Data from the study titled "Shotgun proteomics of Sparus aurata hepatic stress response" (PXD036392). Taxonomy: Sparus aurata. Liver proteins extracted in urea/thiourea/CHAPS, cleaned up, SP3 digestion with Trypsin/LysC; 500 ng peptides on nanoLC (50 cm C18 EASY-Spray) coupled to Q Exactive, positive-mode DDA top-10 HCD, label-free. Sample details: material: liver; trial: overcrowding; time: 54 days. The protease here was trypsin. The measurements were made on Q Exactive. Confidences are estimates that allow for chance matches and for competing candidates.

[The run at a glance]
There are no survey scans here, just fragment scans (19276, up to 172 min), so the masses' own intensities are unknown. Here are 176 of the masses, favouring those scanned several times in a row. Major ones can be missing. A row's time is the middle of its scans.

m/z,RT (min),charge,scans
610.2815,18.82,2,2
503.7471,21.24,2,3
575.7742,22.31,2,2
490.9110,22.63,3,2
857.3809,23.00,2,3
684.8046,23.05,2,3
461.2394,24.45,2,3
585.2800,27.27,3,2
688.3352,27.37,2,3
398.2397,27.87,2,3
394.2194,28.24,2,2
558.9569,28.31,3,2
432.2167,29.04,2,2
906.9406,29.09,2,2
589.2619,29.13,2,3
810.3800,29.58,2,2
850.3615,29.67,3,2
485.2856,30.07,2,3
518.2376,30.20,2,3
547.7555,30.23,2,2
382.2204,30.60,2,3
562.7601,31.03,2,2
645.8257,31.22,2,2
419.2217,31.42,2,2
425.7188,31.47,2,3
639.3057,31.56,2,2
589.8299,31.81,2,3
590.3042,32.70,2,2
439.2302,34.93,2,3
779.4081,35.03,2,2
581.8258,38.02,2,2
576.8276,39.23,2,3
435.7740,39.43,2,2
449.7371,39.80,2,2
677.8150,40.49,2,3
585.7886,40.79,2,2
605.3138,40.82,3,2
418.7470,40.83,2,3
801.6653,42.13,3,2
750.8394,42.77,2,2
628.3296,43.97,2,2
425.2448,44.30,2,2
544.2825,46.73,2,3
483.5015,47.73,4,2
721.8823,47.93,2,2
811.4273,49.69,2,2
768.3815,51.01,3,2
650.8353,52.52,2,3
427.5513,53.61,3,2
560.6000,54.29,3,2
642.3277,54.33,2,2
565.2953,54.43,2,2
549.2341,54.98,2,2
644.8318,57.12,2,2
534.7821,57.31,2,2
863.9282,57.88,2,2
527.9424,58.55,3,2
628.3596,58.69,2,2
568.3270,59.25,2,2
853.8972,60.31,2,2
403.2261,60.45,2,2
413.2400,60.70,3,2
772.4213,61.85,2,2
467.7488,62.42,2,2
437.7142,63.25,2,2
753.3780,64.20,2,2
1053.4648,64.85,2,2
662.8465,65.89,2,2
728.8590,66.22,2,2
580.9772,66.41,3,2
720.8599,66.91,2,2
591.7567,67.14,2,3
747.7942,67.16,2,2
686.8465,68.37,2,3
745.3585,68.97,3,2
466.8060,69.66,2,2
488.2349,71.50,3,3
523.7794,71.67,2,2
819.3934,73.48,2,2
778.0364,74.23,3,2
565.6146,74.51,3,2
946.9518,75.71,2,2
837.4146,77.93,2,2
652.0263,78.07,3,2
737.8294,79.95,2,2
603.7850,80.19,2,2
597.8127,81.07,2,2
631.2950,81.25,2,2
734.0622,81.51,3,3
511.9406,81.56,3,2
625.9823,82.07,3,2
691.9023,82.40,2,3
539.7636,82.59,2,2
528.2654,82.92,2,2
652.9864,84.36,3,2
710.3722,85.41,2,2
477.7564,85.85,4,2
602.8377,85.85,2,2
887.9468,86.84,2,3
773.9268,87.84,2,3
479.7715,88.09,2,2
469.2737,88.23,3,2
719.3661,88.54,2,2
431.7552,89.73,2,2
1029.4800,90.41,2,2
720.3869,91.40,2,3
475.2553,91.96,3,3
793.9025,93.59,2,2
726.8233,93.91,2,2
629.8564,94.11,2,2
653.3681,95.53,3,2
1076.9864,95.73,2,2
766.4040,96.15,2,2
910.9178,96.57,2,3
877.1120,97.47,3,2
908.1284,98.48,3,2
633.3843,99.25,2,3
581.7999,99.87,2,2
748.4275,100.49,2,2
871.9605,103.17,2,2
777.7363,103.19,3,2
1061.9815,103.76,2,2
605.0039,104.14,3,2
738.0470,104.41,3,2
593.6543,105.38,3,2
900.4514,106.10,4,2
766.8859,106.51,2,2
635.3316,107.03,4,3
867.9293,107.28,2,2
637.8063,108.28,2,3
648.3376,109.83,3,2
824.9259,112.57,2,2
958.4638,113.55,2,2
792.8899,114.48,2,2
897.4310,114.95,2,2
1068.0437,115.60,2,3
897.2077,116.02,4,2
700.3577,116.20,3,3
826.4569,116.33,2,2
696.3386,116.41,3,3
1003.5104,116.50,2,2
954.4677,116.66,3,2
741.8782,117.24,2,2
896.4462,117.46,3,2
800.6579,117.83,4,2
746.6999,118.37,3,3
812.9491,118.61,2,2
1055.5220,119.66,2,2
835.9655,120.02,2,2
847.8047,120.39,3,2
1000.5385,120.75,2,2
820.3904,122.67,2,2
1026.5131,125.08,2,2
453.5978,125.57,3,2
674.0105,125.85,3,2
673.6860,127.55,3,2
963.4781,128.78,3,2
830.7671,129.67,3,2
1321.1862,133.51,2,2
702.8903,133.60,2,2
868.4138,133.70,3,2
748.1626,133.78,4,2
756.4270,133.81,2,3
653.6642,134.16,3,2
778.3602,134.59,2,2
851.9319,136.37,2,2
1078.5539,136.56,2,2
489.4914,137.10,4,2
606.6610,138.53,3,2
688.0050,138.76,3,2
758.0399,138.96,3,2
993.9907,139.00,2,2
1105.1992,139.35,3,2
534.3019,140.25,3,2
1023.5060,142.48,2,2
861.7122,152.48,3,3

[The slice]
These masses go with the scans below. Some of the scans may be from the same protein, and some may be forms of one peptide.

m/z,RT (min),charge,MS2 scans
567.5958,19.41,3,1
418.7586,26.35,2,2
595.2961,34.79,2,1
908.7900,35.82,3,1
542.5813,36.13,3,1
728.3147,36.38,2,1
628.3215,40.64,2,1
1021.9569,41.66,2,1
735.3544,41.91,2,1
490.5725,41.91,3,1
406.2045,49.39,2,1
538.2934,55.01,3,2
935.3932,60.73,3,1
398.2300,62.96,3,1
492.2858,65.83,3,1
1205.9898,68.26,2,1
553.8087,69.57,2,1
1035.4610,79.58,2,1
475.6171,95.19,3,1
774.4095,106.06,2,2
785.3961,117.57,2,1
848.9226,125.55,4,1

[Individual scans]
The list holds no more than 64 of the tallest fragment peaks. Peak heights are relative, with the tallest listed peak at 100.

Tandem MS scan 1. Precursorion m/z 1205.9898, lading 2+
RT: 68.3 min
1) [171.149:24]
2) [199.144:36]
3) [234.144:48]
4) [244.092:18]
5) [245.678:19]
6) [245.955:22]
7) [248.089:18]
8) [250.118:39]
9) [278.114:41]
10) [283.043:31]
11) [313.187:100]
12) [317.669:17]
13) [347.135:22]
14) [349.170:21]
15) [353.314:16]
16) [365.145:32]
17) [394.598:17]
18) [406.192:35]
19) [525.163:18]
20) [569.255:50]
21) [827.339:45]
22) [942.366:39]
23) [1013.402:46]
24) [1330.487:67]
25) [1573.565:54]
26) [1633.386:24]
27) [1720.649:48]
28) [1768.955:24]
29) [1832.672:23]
Best candidate: VVNYSQFNESDDADEEYGDSK
Est. probability: 0.99
Peak identities: a2 (171.149) | b2 (199.144) | y2 (234.144) | internal NE (244.092) | internal NY-CO (250.118) | internal NY (278.114) | b3 (313.187) | internal NYS-H2O (347.135) | y3 (349.170) | internal NYS (365.145) | y4 (406.192) | y5 (569.255) | y7 (827.339) | y8 (942.366) | y9 (1013.402) | y12 (1330.487) | y14 (1573.565) | y15 (1720.649)

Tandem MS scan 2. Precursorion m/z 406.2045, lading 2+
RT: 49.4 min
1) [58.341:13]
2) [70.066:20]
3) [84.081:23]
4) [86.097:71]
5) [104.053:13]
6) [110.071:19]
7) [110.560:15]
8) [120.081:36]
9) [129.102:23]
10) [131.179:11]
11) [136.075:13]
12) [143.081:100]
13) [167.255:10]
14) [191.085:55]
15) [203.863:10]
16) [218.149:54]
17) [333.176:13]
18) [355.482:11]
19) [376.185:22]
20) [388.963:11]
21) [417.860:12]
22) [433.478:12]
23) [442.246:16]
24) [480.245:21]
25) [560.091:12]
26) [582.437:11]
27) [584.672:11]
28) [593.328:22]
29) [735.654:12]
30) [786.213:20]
Best candidate: SMIFDAK
Est. probability: 0.99
Peak identities: K-NH3 immonium (84.081) | L/I immonium (86.097) | M immonium (104.053) | F immonium (120.081) | y1-H2O (129.102) | a2 (191.085) | y2 (218.149) | y3 (333.176) | internal IFD (376.185) | y4 (480.245) | y5 (593.328)

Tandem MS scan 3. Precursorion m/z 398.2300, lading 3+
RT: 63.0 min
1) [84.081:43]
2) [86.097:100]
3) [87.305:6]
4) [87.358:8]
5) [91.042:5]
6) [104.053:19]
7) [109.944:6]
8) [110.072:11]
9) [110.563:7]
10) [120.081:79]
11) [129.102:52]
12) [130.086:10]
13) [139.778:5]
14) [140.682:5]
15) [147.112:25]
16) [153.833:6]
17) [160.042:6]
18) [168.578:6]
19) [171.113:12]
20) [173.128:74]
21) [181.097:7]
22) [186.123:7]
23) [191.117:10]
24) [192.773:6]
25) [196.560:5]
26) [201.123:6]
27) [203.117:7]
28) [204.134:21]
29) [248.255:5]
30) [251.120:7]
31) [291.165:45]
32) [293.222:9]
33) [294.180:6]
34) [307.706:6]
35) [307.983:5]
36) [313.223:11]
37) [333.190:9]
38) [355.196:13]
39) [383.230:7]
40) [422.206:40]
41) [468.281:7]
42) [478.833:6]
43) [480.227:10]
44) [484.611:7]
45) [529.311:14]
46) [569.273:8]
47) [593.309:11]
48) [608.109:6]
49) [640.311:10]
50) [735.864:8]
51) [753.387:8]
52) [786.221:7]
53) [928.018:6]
Best candidate: LKPTLAFMSGK
Est. probability: 0.99
Peak identities: K-NH3 immonium (84.081) | L/I immonium (86.097) | M immonium (104.053) | F immonium (120.081) | y1-H2O (129.102) | y1-NH3 (130.086) | y1 (147.112) | y2-H2O (186.123) | y2 (204.134) | y3 (291.165) | internal PTLA (383.230) | y4 (422.206) | y5 (569.273) | y6 (640.311) | y7 (753.387)

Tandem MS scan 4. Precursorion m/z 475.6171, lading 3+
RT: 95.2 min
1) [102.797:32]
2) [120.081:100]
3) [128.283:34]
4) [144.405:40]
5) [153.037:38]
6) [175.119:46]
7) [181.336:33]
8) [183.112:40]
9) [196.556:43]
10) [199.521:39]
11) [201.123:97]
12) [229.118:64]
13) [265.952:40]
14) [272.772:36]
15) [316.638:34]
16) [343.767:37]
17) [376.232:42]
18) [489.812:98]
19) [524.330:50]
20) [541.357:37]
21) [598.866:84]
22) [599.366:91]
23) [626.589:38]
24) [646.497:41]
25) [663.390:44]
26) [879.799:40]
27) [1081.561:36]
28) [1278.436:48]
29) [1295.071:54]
Best candidate: VEFAPLNIPLRR
Est. probability: 0.90
Peak identities: F immonium (120.081) | y1 (175.119) | a2 (201.123) | b2 (229.118) | y6-NH3++ (376.232) | y8++ (489.812) | y4-NH3 (524.330) | y4 (541.357) | y10++ (598.866) | y10++ isotope (599.366) | y11++ (663.390)

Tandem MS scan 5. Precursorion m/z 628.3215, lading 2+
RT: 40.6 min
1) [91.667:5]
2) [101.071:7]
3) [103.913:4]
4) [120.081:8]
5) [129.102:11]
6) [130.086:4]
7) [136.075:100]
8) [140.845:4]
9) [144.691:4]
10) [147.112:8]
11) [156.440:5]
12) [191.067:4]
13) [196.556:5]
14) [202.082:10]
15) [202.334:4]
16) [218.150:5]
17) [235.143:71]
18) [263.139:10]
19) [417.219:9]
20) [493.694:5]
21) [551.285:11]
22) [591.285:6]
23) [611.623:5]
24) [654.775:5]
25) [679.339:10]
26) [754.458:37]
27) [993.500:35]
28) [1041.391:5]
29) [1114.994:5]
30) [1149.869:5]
Best candidate: YVSNLQTTMAK
Est. probability: 0.99
Peak identities: Q immonium (101.071) | y1-H2O (129.102) | y1-NH3 (130.086) | Y immonium (136.075) | y1 (147.112) | internal SN (202.082) | y2 (218.150) | a2 (235.143) | b2 (263.139) | y5 (551.285) | y6 (679.339) | y9 (993.500)

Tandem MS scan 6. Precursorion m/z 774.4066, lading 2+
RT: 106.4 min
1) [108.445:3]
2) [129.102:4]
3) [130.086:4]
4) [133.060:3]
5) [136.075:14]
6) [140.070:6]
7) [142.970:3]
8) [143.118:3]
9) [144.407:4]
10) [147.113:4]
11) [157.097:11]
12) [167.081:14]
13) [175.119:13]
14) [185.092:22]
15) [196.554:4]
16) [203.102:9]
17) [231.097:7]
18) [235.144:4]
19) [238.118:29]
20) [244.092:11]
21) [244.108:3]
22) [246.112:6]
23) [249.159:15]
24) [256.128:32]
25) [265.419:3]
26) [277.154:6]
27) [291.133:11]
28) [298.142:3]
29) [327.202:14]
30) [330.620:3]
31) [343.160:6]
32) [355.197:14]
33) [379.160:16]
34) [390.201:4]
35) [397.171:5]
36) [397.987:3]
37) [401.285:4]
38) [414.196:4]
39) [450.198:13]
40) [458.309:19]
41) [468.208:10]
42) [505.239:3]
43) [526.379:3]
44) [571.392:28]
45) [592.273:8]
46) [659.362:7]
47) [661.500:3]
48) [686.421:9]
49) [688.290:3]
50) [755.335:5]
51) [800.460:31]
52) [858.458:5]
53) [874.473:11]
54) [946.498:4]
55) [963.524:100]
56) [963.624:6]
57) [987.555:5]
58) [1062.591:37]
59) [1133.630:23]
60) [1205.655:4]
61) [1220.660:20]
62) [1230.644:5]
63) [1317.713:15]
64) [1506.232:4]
Best candidate: ETPSAVYNDIGLLR
Est. probability: 0.99
Peak identities: Y immonium (136.075) | internal PS-CO (157.097) | internal PS-H2O (167.081) | y1 (175.119) | internal PS (185.092) | a2 (203.102) | b2 (231.097) | internal PSA-H2O (238.118) | internal PSA (256.128) | internal NDI (343.160) | internal PSAV (355.197) | b4-H2O (397.171) | y3 (401.285) | y4 (458.309) | b5-H2O (468.208) | y5 (571.392) | y12++ (659.362) | y6 (686.421) | y7 (800.460) | y8-NH3 (946.498) | y8 (963.524) | y9 (1062.591) | y10 (1133.630) | y11 (1220.660) | y12 (1317.713)

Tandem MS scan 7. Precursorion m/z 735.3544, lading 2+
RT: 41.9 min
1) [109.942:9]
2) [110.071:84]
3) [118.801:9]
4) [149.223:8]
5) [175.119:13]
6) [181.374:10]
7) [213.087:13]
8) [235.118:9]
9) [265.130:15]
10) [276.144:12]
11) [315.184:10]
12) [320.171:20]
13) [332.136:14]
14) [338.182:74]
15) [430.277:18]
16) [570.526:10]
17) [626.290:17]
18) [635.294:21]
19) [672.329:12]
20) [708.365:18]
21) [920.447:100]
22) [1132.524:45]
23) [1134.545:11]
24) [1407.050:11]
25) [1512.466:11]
Best candidate: TVHPDPDYDAALR
Est. probability: 0.99
Peak identities: H immonium (110.071) | y1 (175.119) | internal PD (213.087) | internal HP (235.118) | b3-H2O (320.171) | b3 (338.182) | y4 (430.277) | y11-H2O++ (626.290) | y11++ (635.294) | y6 (708.365) | y8 (920.447) | y10 (1132.524)

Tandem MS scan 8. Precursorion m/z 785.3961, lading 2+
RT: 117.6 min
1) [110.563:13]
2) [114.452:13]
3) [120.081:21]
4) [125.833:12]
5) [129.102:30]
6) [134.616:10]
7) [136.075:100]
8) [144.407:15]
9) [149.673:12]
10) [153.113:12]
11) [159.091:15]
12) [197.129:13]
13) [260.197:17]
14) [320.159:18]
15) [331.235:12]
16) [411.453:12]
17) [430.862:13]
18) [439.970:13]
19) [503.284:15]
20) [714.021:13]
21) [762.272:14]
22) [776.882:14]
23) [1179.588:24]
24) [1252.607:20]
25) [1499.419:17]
Best candidate: GVYASEAEFLQDLK
Est. probability: 0.90
Peak identities: F immonium (120.081) | a2 (129.102) | Y immonium (136.075) | y2 (260.197) | b3 (320.159) | y4 (503.284) | precursor-NH3++ (776.882) | y10 (1179.588)

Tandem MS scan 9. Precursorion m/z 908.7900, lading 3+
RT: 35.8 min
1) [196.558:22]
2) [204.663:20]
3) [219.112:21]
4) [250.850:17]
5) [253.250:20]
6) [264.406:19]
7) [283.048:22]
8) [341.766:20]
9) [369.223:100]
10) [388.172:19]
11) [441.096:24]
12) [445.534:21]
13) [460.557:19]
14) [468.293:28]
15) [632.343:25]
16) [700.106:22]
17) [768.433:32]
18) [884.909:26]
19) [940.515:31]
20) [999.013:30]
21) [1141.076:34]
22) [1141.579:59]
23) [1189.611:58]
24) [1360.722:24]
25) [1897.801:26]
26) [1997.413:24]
Best candidate: TASSPPTSPRPGSASGSSTATASNVVPPR
Est. probability: 0.60
Next best: none of these (0.40)
Peak identities: y3 (369.223) | y4 (468.293) | y7 (768.433) | y9 (940.515) | y24++ (1141.076) | y24++ isotope (1141.579) | y25++ (1189.611)

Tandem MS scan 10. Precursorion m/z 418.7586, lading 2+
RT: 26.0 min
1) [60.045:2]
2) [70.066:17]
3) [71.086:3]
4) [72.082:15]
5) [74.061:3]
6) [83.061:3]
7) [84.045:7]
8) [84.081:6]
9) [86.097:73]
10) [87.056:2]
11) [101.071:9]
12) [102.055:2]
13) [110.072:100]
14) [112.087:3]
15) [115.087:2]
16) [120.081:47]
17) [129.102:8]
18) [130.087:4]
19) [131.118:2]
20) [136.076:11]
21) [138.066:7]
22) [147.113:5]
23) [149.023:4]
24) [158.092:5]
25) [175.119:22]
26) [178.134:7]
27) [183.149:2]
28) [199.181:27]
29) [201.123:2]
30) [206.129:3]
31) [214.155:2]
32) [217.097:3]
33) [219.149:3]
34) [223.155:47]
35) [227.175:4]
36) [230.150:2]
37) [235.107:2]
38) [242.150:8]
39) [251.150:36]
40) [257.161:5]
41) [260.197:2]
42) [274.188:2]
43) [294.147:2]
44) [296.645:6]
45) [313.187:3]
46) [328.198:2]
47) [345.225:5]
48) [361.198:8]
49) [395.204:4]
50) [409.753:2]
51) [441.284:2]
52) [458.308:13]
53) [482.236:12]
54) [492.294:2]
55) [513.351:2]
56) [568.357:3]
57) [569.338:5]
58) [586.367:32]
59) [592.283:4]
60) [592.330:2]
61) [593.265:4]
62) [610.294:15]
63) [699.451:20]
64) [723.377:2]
Best candidate: HLQLAVR
Est. probability: 0.95
Peak identities: V immonium (72.082) | Q-NH3 immonium (84.045) | L/I immonium (86.097) | Q immonium (101.071) | H immonium (110.072) | R-NH3 immonium (112.087) | y1-NH3 (158.092) | y1 (175.119) | internal LQ-CO (214.155) | a2 (223.155) | internal LQ (242.150) | b2 (251.150) | y2-NH3 (257.161) | y2 (274.188) | internal QLA (313.187) | y3-NH3 (328.198) | y3 (345.225) | b3-H2O (361.198) | precursor-H2O++ (409.753) | y4-NH3 (441.284) | y4 (458.308) | b4 (492.294) | y5-NH3 (569.338) | y5 (586.367) | y6 (699.451)

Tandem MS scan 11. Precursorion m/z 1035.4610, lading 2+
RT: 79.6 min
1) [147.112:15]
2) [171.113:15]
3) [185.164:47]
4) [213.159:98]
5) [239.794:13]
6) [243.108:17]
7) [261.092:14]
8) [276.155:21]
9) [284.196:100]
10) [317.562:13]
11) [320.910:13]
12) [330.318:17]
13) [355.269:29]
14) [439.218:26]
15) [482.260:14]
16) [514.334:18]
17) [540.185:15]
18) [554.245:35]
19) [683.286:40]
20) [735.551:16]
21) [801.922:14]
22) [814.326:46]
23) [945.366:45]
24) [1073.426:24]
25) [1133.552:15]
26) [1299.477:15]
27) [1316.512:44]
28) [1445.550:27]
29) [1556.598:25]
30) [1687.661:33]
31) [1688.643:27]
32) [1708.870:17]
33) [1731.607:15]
Best candidate: VLAVNQENEQMMEDYEK
Est. probability: 0.99
Peak identities: y1 (147.112) | internal AV (171.113) | a2 (185.164) | b2 (213.159) | internal NQ (243.108) | internal ME (261.092) | y2 (276.155) | b3 (284.196) | y3 (439.218) | y4 (554.245) | y5 (683.286) | y6 (814.326) | y7 (945.366) | y8 (1073.426) | y10-NH3 (1299.477) | y10 (1316.512) | y11 (1445.550) | y12-NH3 (1556.598) | y13 (1687.661)

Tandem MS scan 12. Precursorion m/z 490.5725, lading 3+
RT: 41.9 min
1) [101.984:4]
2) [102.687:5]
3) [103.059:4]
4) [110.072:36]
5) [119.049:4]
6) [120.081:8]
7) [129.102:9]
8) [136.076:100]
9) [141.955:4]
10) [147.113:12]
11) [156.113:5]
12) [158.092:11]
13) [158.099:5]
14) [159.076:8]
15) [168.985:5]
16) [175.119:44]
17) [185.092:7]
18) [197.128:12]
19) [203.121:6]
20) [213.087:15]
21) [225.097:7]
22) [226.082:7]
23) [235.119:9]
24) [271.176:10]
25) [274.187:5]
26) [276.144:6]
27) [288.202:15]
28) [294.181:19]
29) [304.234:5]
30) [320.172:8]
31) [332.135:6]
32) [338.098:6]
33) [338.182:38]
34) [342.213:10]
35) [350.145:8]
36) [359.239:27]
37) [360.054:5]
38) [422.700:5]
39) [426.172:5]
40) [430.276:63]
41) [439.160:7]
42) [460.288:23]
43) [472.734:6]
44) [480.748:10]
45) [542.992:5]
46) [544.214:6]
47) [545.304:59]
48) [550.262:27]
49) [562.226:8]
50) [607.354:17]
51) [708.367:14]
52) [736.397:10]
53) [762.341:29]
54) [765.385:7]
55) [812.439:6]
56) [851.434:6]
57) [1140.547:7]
Same neutral mass as scan 7, in a different charge state and at about the same time. Shared peaks include scan 7's b3, y1, y4 and y6.
Best candidate: TVHPDPDYDAALR
Est. probability: 0.99
Peak identities: H immonium (110.072) | Y immonium (136.076) | y1-NH3 (158.092) | y1 (175.119) | internal PD-CO (185.092) | internal PD (213.087) | internal HP (235.119) | y2-NH3 (271.176) | y2 (288.202) | b3-H2O (320.172) | b3 (338.182) | y3-NH3 (342.213) | internal HPD (350.145) | y3 (359.239) | y4 (430.276) | y5 (545.304) | b5 (550.262) | y6 (708.367) | b7 (762.341)

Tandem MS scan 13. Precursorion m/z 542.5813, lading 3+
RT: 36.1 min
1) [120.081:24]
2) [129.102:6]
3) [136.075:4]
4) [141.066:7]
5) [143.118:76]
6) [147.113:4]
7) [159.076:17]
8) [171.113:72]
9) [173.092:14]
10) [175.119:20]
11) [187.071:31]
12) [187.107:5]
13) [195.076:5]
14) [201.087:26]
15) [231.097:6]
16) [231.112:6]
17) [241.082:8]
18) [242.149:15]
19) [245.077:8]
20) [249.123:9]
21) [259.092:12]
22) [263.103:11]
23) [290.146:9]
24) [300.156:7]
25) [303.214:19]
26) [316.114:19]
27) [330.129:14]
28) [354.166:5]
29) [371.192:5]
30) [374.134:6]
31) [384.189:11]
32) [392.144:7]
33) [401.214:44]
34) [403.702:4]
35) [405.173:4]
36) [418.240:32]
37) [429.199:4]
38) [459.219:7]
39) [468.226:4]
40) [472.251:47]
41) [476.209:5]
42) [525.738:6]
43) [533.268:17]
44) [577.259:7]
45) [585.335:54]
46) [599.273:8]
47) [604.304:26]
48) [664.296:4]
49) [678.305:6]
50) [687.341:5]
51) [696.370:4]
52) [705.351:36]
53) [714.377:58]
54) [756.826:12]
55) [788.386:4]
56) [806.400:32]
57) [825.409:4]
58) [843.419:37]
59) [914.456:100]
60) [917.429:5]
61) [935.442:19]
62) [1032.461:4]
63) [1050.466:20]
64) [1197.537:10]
Best candidate: LGEEFDETTADDRK
Est. probability: 0.99
Peak identities: F immonium (120.081) | y1-H2O (129.102) | a2 (143.118) | y1 (147.113) | internal GE-CO (159.076) | b2 (171.113) | internal TA (173.092) | internal GE (187.071) | internal ET (231.097) | internal EE-H2O (241.082) | internal DE (245.077) | internal EE (259.092) | internal FD (263.103) | b3 (300.156) | y2 (303.214) | internal GEE (316.114) | internal EFD-H2O (374.134) | internal EFD (392.144) | y3-NH3 (401.214) | y7++ (403.702) | y3 (418.240) | b4 (429.199) | y8-H2O++ (459.219) | y8++ (468.226) | y9++ (525.738) | y4 (533.268) | y10++ (599.273) | y5 (604.304) | y6-H2O (687.341) | y6 (705.351) | y13++ (756.826) | y7-H2O (788.386) | y7 (806.400) | y8-H2O (917.429) | y8 (935.442) | y9-H2O (1032.461) | y9 (1050.466) | y10 (1197.537)
Looks chimeric with: AVAEELAPER, charge 2, m/z 542.79; its peaks: y1 (175.119) | b3 (242.149) | b4 (371.192) | y4 (472.251) | y5 (585.335) | y6 (714.377) | y7 (843.419) | y8 (914.456)

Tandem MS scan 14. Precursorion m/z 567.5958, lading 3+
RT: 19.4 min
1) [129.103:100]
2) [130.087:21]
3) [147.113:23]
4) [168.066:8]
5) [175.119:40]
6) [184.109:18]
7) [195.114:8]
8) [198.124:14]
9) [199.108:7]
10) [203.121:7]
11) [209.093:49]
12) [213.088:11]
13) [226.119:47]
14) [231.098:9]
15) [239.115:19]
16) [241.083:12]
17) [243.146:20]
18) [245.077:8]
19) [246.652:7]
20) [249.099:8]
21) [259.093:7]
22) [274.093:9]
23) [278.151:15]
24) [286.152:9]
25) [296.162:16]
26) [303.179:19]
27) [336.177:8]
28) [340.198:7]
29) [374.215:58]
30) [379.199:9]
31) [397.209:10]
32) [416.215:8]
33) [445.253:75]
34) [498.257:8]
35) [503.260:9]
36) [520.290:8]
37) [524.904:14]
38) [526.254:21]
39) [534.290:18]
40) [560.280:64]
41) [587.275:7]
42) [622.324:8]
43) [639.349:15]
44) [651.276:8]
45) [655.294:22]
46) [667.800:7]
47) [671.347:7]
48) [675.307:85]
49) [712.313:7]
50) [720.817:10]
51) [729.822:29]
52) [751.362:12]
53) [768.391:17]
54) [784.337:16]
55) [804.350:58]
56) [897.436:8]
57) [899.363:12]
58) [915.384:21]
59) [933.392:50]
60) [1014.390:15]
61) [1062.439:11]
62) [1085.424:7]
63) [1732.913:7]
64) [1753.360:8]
Best candidate: NKPPTTEEEDDAAQR
Est. probability: 0.99
Peak identities: y1 (175.119) | internal PP (195.114) | internal PT (199.108) | internal TE-H2O (213.088) | b2-NH3 (226.119) | internal TE (231.098) | internal EE-H2O (241.083) | b2 (243.146) | internal ED (245.077) | internal EE (259.093) | internal PPT-H2O (278.151) | y2-NH3 (286.152) | internal PPT (296.162) | y2 (303.179) | b3 (340.198) | y3 (374.215) | internal PPTT (397.209) | y4 (445.253) | b5-H2O (520.290) | internal PPTTE (526.254) | y5 (560.280) | b6-NH3 (622.324) | b6 (639.349) | internal PPTTEE (655.294) | y6 (675.307) | y13-H2O++ (720.817) | y13++ (729.822) | b7-NH3 (751.362) | b7 (768.391) | y7 (804.350) | b8 (897.436) | y8-H2O (915.384) | y8 (933.392) | y9 (1062.439)

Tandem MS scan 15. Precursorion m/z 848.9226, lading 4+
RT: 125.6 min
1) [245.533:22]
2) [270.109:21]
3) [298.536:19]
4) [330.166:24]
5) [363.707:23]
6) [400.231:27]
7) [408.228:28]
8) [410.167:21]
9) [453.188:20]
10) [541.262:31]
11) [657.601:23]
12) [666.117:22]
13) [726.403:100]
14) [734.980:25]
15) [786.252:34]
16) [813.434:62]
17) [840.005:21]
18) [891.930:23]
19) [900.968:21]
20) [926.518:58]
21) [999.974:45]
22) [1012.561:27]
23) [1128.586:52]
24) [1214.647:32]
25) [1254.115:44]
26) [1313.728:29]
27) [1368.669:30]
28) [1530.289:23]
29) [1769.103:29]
Best candidate: ASASELVIDPQALVHDSQTSSQSDLSPGHLFR
Est. probability: 0.60
Next best: none of these (0.40)
Peak identities: internal SEL (330.166) | y6++ (363.707) | b6-H2O (541.262) | y6 (726.403) | y7 (813.434) | y8 (926.518) | y18++ (999.974) | y10 (1128.586) | y23++ (1254.115)

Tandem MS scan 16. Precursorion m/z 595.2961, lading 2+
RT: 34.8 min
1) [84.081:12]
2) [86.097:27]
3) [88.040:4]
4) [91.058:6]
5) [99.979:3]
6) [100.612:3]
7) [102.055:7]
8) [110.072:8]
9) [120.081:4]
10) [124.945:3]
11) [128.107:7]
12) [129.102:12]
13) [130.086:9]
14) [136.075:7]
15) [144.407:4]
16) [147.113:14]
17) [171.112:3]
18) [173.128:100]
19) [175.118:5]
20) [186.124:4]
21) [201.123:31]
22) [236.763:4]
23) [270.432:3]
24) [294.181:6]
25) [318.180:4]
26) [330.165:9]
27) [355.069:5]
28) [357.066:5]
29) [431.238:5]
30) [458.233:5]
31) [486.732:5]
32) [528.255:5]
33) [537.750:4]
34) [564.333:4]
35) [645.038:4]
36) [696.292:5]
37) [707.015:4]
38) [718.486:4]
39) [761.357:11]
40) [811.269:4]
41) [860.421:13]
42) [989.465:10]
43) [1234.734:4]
Best candidate: SIEVDTNHFK
Est. probability: 0.99
Peak identities: K-NH3 immonium (84.081) | L/I immonium (86.097) | D immonium (88.040) | E immonium (102.055) | H immonium (110.072) | F immonium (120.081) | y1-H2O (129.102) | y1-NH3 (130.086) | y1 (147.113) | a2 (173.128) | b2 (201.123) | y2 (294.181) | b3 (330.165) | y3 (431.238) | y4-NH3 (528.255) | y6 (761.357) | y7 (860.421) | y8 (989.465)

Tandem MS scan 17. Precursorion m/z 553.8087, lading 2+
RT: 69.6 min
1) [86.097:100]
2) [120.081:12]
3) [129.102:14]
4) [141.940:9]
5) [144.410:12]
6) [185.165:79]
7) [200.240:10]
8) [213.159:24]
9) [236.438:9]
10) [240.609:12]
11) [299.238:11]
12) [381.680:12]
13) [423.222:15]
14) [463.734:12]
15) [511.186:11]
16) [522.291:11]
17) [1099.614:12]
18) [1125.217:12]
Best candidate: VLGSEVVFEK
Est. probability: 0.90
Peak identities: L/I immonium (86.097) | F immonium (120.081) | y1-H2O (129.102) | a2 (185.165) | b2 (213.159) | y3 (423.222) | y4 (522.291)

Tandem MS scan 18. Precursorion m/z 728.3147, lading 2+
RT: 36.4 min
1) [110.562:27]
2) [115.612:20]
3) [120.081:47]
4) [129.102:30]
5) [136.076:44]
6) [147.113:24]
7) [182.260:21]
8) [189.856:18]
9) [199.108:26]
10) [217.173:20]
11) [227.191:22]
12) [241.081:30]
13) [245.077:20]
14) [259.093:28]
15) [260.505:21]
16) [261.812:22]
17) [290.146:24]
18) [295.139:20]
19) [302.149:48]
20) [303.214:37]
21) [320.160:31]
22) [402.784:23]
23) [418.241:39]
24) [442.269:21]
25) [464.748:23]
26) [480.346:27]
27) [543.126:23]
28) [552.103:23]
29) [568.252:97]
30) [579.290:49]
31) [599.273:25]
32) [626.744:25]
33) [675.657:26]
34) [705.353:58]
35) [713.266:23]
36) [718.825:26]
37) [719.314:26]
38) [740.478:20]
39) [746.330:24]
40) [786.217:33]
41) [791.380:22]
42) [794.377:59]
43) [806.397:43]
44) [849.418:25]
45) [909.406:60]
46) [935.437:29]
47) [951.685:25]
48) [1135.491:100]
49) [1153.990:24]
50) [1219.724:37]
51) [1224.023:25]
Compared with scan 13, the neutral mass is about 170.11 Da lighter. Recurring here: scan 13's y1, y2, y3, y6, y7, y8 and y10++. Shifted by that mass: that scan's b4 to 259.093 (b2 here).
Best candidate: EEFDETTADDRK
Est. probability: 0.99
Peak identities: F immonium (120.081) | y1-H2O (129.102) | y1 (147.113) | b2-H2O (241.081) | b2 (259.093) | y2 (303.214) | y3 (418.241) | y10++ (599.273) | y6 (705.353) | precursor-H2O++ (719.314) | y7 (806.397) | y8 (935.437)

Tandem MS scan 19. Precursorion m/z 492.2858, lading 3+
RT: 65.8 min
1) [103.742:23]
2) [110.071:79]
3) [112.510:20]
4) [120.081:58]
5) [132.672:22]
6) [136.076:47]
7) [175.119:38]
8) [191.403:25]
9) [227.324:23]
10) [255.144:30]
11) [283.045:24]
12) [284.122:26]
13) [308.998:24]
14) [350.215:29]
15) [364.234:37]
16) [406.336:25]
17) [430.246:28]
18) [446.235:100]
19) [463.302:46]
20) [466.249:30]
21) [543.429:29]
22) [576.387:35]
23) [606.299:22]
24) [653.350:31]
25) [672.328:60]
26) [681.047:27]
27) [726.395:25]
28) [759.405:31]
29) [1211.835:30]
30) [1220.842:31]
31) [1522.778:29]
Best candidate: ILHVLLNPESSPR
Est. probability: 0.99
Peak identities: H immonium (110.071) | y1 (175.119) | y2-NH3 (255.144) | internal LHV (350.215) | b3 (364.234) | y4 (446.235) | b4 (463.302) | b5 (576.387) | y6 (672.328)

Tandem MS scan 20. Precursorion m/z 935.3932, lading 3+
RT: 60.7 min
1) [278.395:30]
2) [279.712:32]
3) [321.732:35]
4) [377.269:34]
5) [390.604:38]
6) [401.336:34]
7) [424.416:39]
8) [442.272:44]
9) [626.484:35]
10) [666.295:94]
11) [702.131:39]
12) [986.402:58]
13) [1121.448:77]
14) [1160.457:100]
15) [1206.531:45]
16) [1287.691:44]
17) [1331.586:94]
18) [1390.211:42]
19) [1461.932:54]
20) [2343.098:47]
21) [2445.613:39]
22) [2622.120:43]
Best candidate: SSPKEEEEEDPESPLEEEEEEAEK
Est. probability: 0.60
Next best: none of these (0.40)
Peak identities: y11++ (666.295) | y9 (1121.448) | b10 (1160.457) | y11 (1331.586)

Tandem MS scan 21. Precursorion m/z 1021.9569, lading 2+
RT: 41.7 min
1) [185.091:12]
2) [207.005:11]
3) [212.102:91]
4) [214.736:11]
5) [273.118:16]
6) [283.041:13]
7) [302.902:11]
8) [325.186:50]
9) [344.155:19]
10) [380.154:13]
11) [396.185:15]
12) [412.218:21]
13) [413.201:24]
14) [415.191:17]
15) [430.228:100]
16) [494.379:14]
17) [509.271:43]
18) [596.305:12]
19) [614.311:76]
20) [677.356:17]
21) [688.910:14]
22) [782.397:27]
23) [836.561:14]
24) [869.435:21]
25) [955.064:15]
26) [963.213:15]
Best candidate: GSQAANQDNSSNSPAPSPNLS
Est. probability: 0.90
Peak identities: internal SP (185.091) | internal PN (212.102) | b3 (273.118) | internal PNL (325.186) | b4 (344.155) | internal PSPN (396.185) | y4-H2O (412.218) | y4-NH3 (413.201) | b5 (415.191) | y4 (430.228) | internal PSPNL (509.271) | y6-H2O (596.305) | y6 (614.311) | y8 (782.397) | y9 (869.435)

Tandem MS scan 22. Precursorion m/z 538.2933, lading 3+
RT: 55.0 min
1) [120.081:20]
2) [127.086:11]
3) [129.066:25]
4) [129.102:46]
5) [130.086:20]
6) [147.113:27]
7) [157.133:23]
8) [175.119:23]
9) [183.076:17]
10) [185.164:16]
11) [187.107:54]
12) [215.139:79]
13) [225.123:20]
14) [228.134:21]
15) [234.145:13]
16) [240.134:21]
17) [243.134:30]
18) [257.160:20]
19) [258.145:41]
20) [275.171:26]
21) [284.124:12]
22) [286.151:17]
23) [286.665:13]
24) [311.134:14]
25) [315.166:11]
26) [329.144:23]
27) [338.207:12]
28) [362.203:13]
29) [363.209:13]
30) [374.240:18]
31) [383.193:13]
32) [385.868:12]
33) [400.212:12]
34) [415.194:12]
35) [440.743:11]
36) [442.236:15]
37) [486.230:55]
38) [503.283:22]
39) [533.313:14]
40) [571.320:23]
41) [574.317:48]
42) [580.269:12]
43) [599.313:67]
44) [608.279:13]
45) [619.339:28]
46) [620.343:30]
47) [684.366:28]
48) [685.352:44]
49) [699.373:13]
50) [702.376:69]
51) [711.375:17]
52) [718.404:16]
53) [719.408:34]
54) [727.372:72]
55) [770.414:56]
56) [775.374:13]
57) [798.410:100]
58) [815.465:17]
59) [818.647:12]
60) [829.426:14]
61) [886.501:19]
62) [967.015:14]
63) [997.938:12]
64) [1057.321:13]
Best candidate: EREAIQAIQAEVQK
Est. probability: 0.99
Peak identities: y1-H2O (129.102) | y1-NH3 (130.086) | y1 (147.113) | internal VQ (228.134) | y2-H2O (257.160) | y2-NH3 (258.145) | y2 (275.171) | b2 (286.151) | internal QAE-H2O (311.134) | internal QAE (329.144) | y3 (374.240) | b3 (415.194) | b4 (486.230) | y4 (503.283) | a5 (571.320) | y5 (574.317) | b5 (599.313) | y6-H2O (684.366) | y6-NH3 (685.352) | a6 (699.373) | y6 (702.376) | b6 (727.372) | a7 (770.414) | b7 (798.410) | y7 (815.465) | y8 (886.501)

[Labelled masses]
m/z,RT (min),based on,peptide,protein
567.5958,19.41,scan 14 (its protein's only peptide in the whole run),NKPPTTEEEDDAAQR,TDO2 (rests on one peptide)
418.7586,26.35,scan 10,HLQLAVR,Histone H2A (A0A671TSD9)
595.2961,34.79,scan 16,SIEVDTNHFK,Allantoate amidinohydrolase (S4W3N7)
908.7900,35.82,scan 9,TASSPPTSPRPGSASGSSTATASNVVPPR (uncertain),"SRP72, if the peptide is right"
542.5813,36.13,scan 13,LGEEFDETTADDRK,H-FABP
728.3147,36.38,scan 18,EEFDETTADDRK,H-FABP
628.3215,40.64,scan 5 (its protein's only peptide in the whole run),YVSNLQTTMAK,B30.2/SPRY domain-containing protein (A0A671Y0W6) (rests on one peptide)
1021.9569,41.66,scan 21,GSQAANQDNSSNSPAPSPNLS,SEPHS2
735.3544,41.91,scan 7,TVHPDPDYDAALR,ACY1
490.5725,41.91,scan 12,TVHPDPDYDAALR,ACY1
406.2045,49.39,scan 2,SMIFDAK,ATP5PB
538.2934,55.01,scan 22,EREAIQAIQAEVQK,ACTN4
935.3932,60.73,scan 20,SSPKEEEEEDPESPLEEEEEEAEK (uncertain),"NUCKS1, if the peptide is right"
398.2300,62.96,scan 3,LKPTLAFMSGK,HSDL2
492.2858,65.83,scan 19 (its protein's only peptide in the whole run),ILHVLLNPESSPR,alanine transaminase (A0A671Y7B2) (rests on one peptide)
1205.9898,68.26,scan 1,VVNYSQFNESDDADEEYGDSK,NUCKS1
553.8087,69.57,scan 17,VLGSEVVFEK,SRP72
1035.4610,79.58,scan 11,VLAVNQENEQMMEDYEK,ACTN4
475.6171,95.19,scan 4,VEFAPLNIPLRR,mogat3a
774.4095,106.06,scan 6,ETPSAVYNDIGLLR,trypsin (A0A671WY39)
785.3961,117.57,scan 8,GVYASEAEFLQDLK,ENDOU
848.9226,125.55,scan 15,ASASELVIDPQALVHDSQTSSQSDLSPGHLFR (uncertain),"ENDOU, if the peptide is right"

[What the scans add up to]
- Scans 11 and 22: 2 peptides of Actinin alpha 4 (ACTN4, A0A671WKF9). These scans cover residues 252-268 and 551-564 of its 814 residues.
- Scans 13 and 18: 2 peptides of Cellular retinoic acid-binding protein 1 (H-FABP, M9P0N9). These scans cover residues 67-80 of its 133 residues.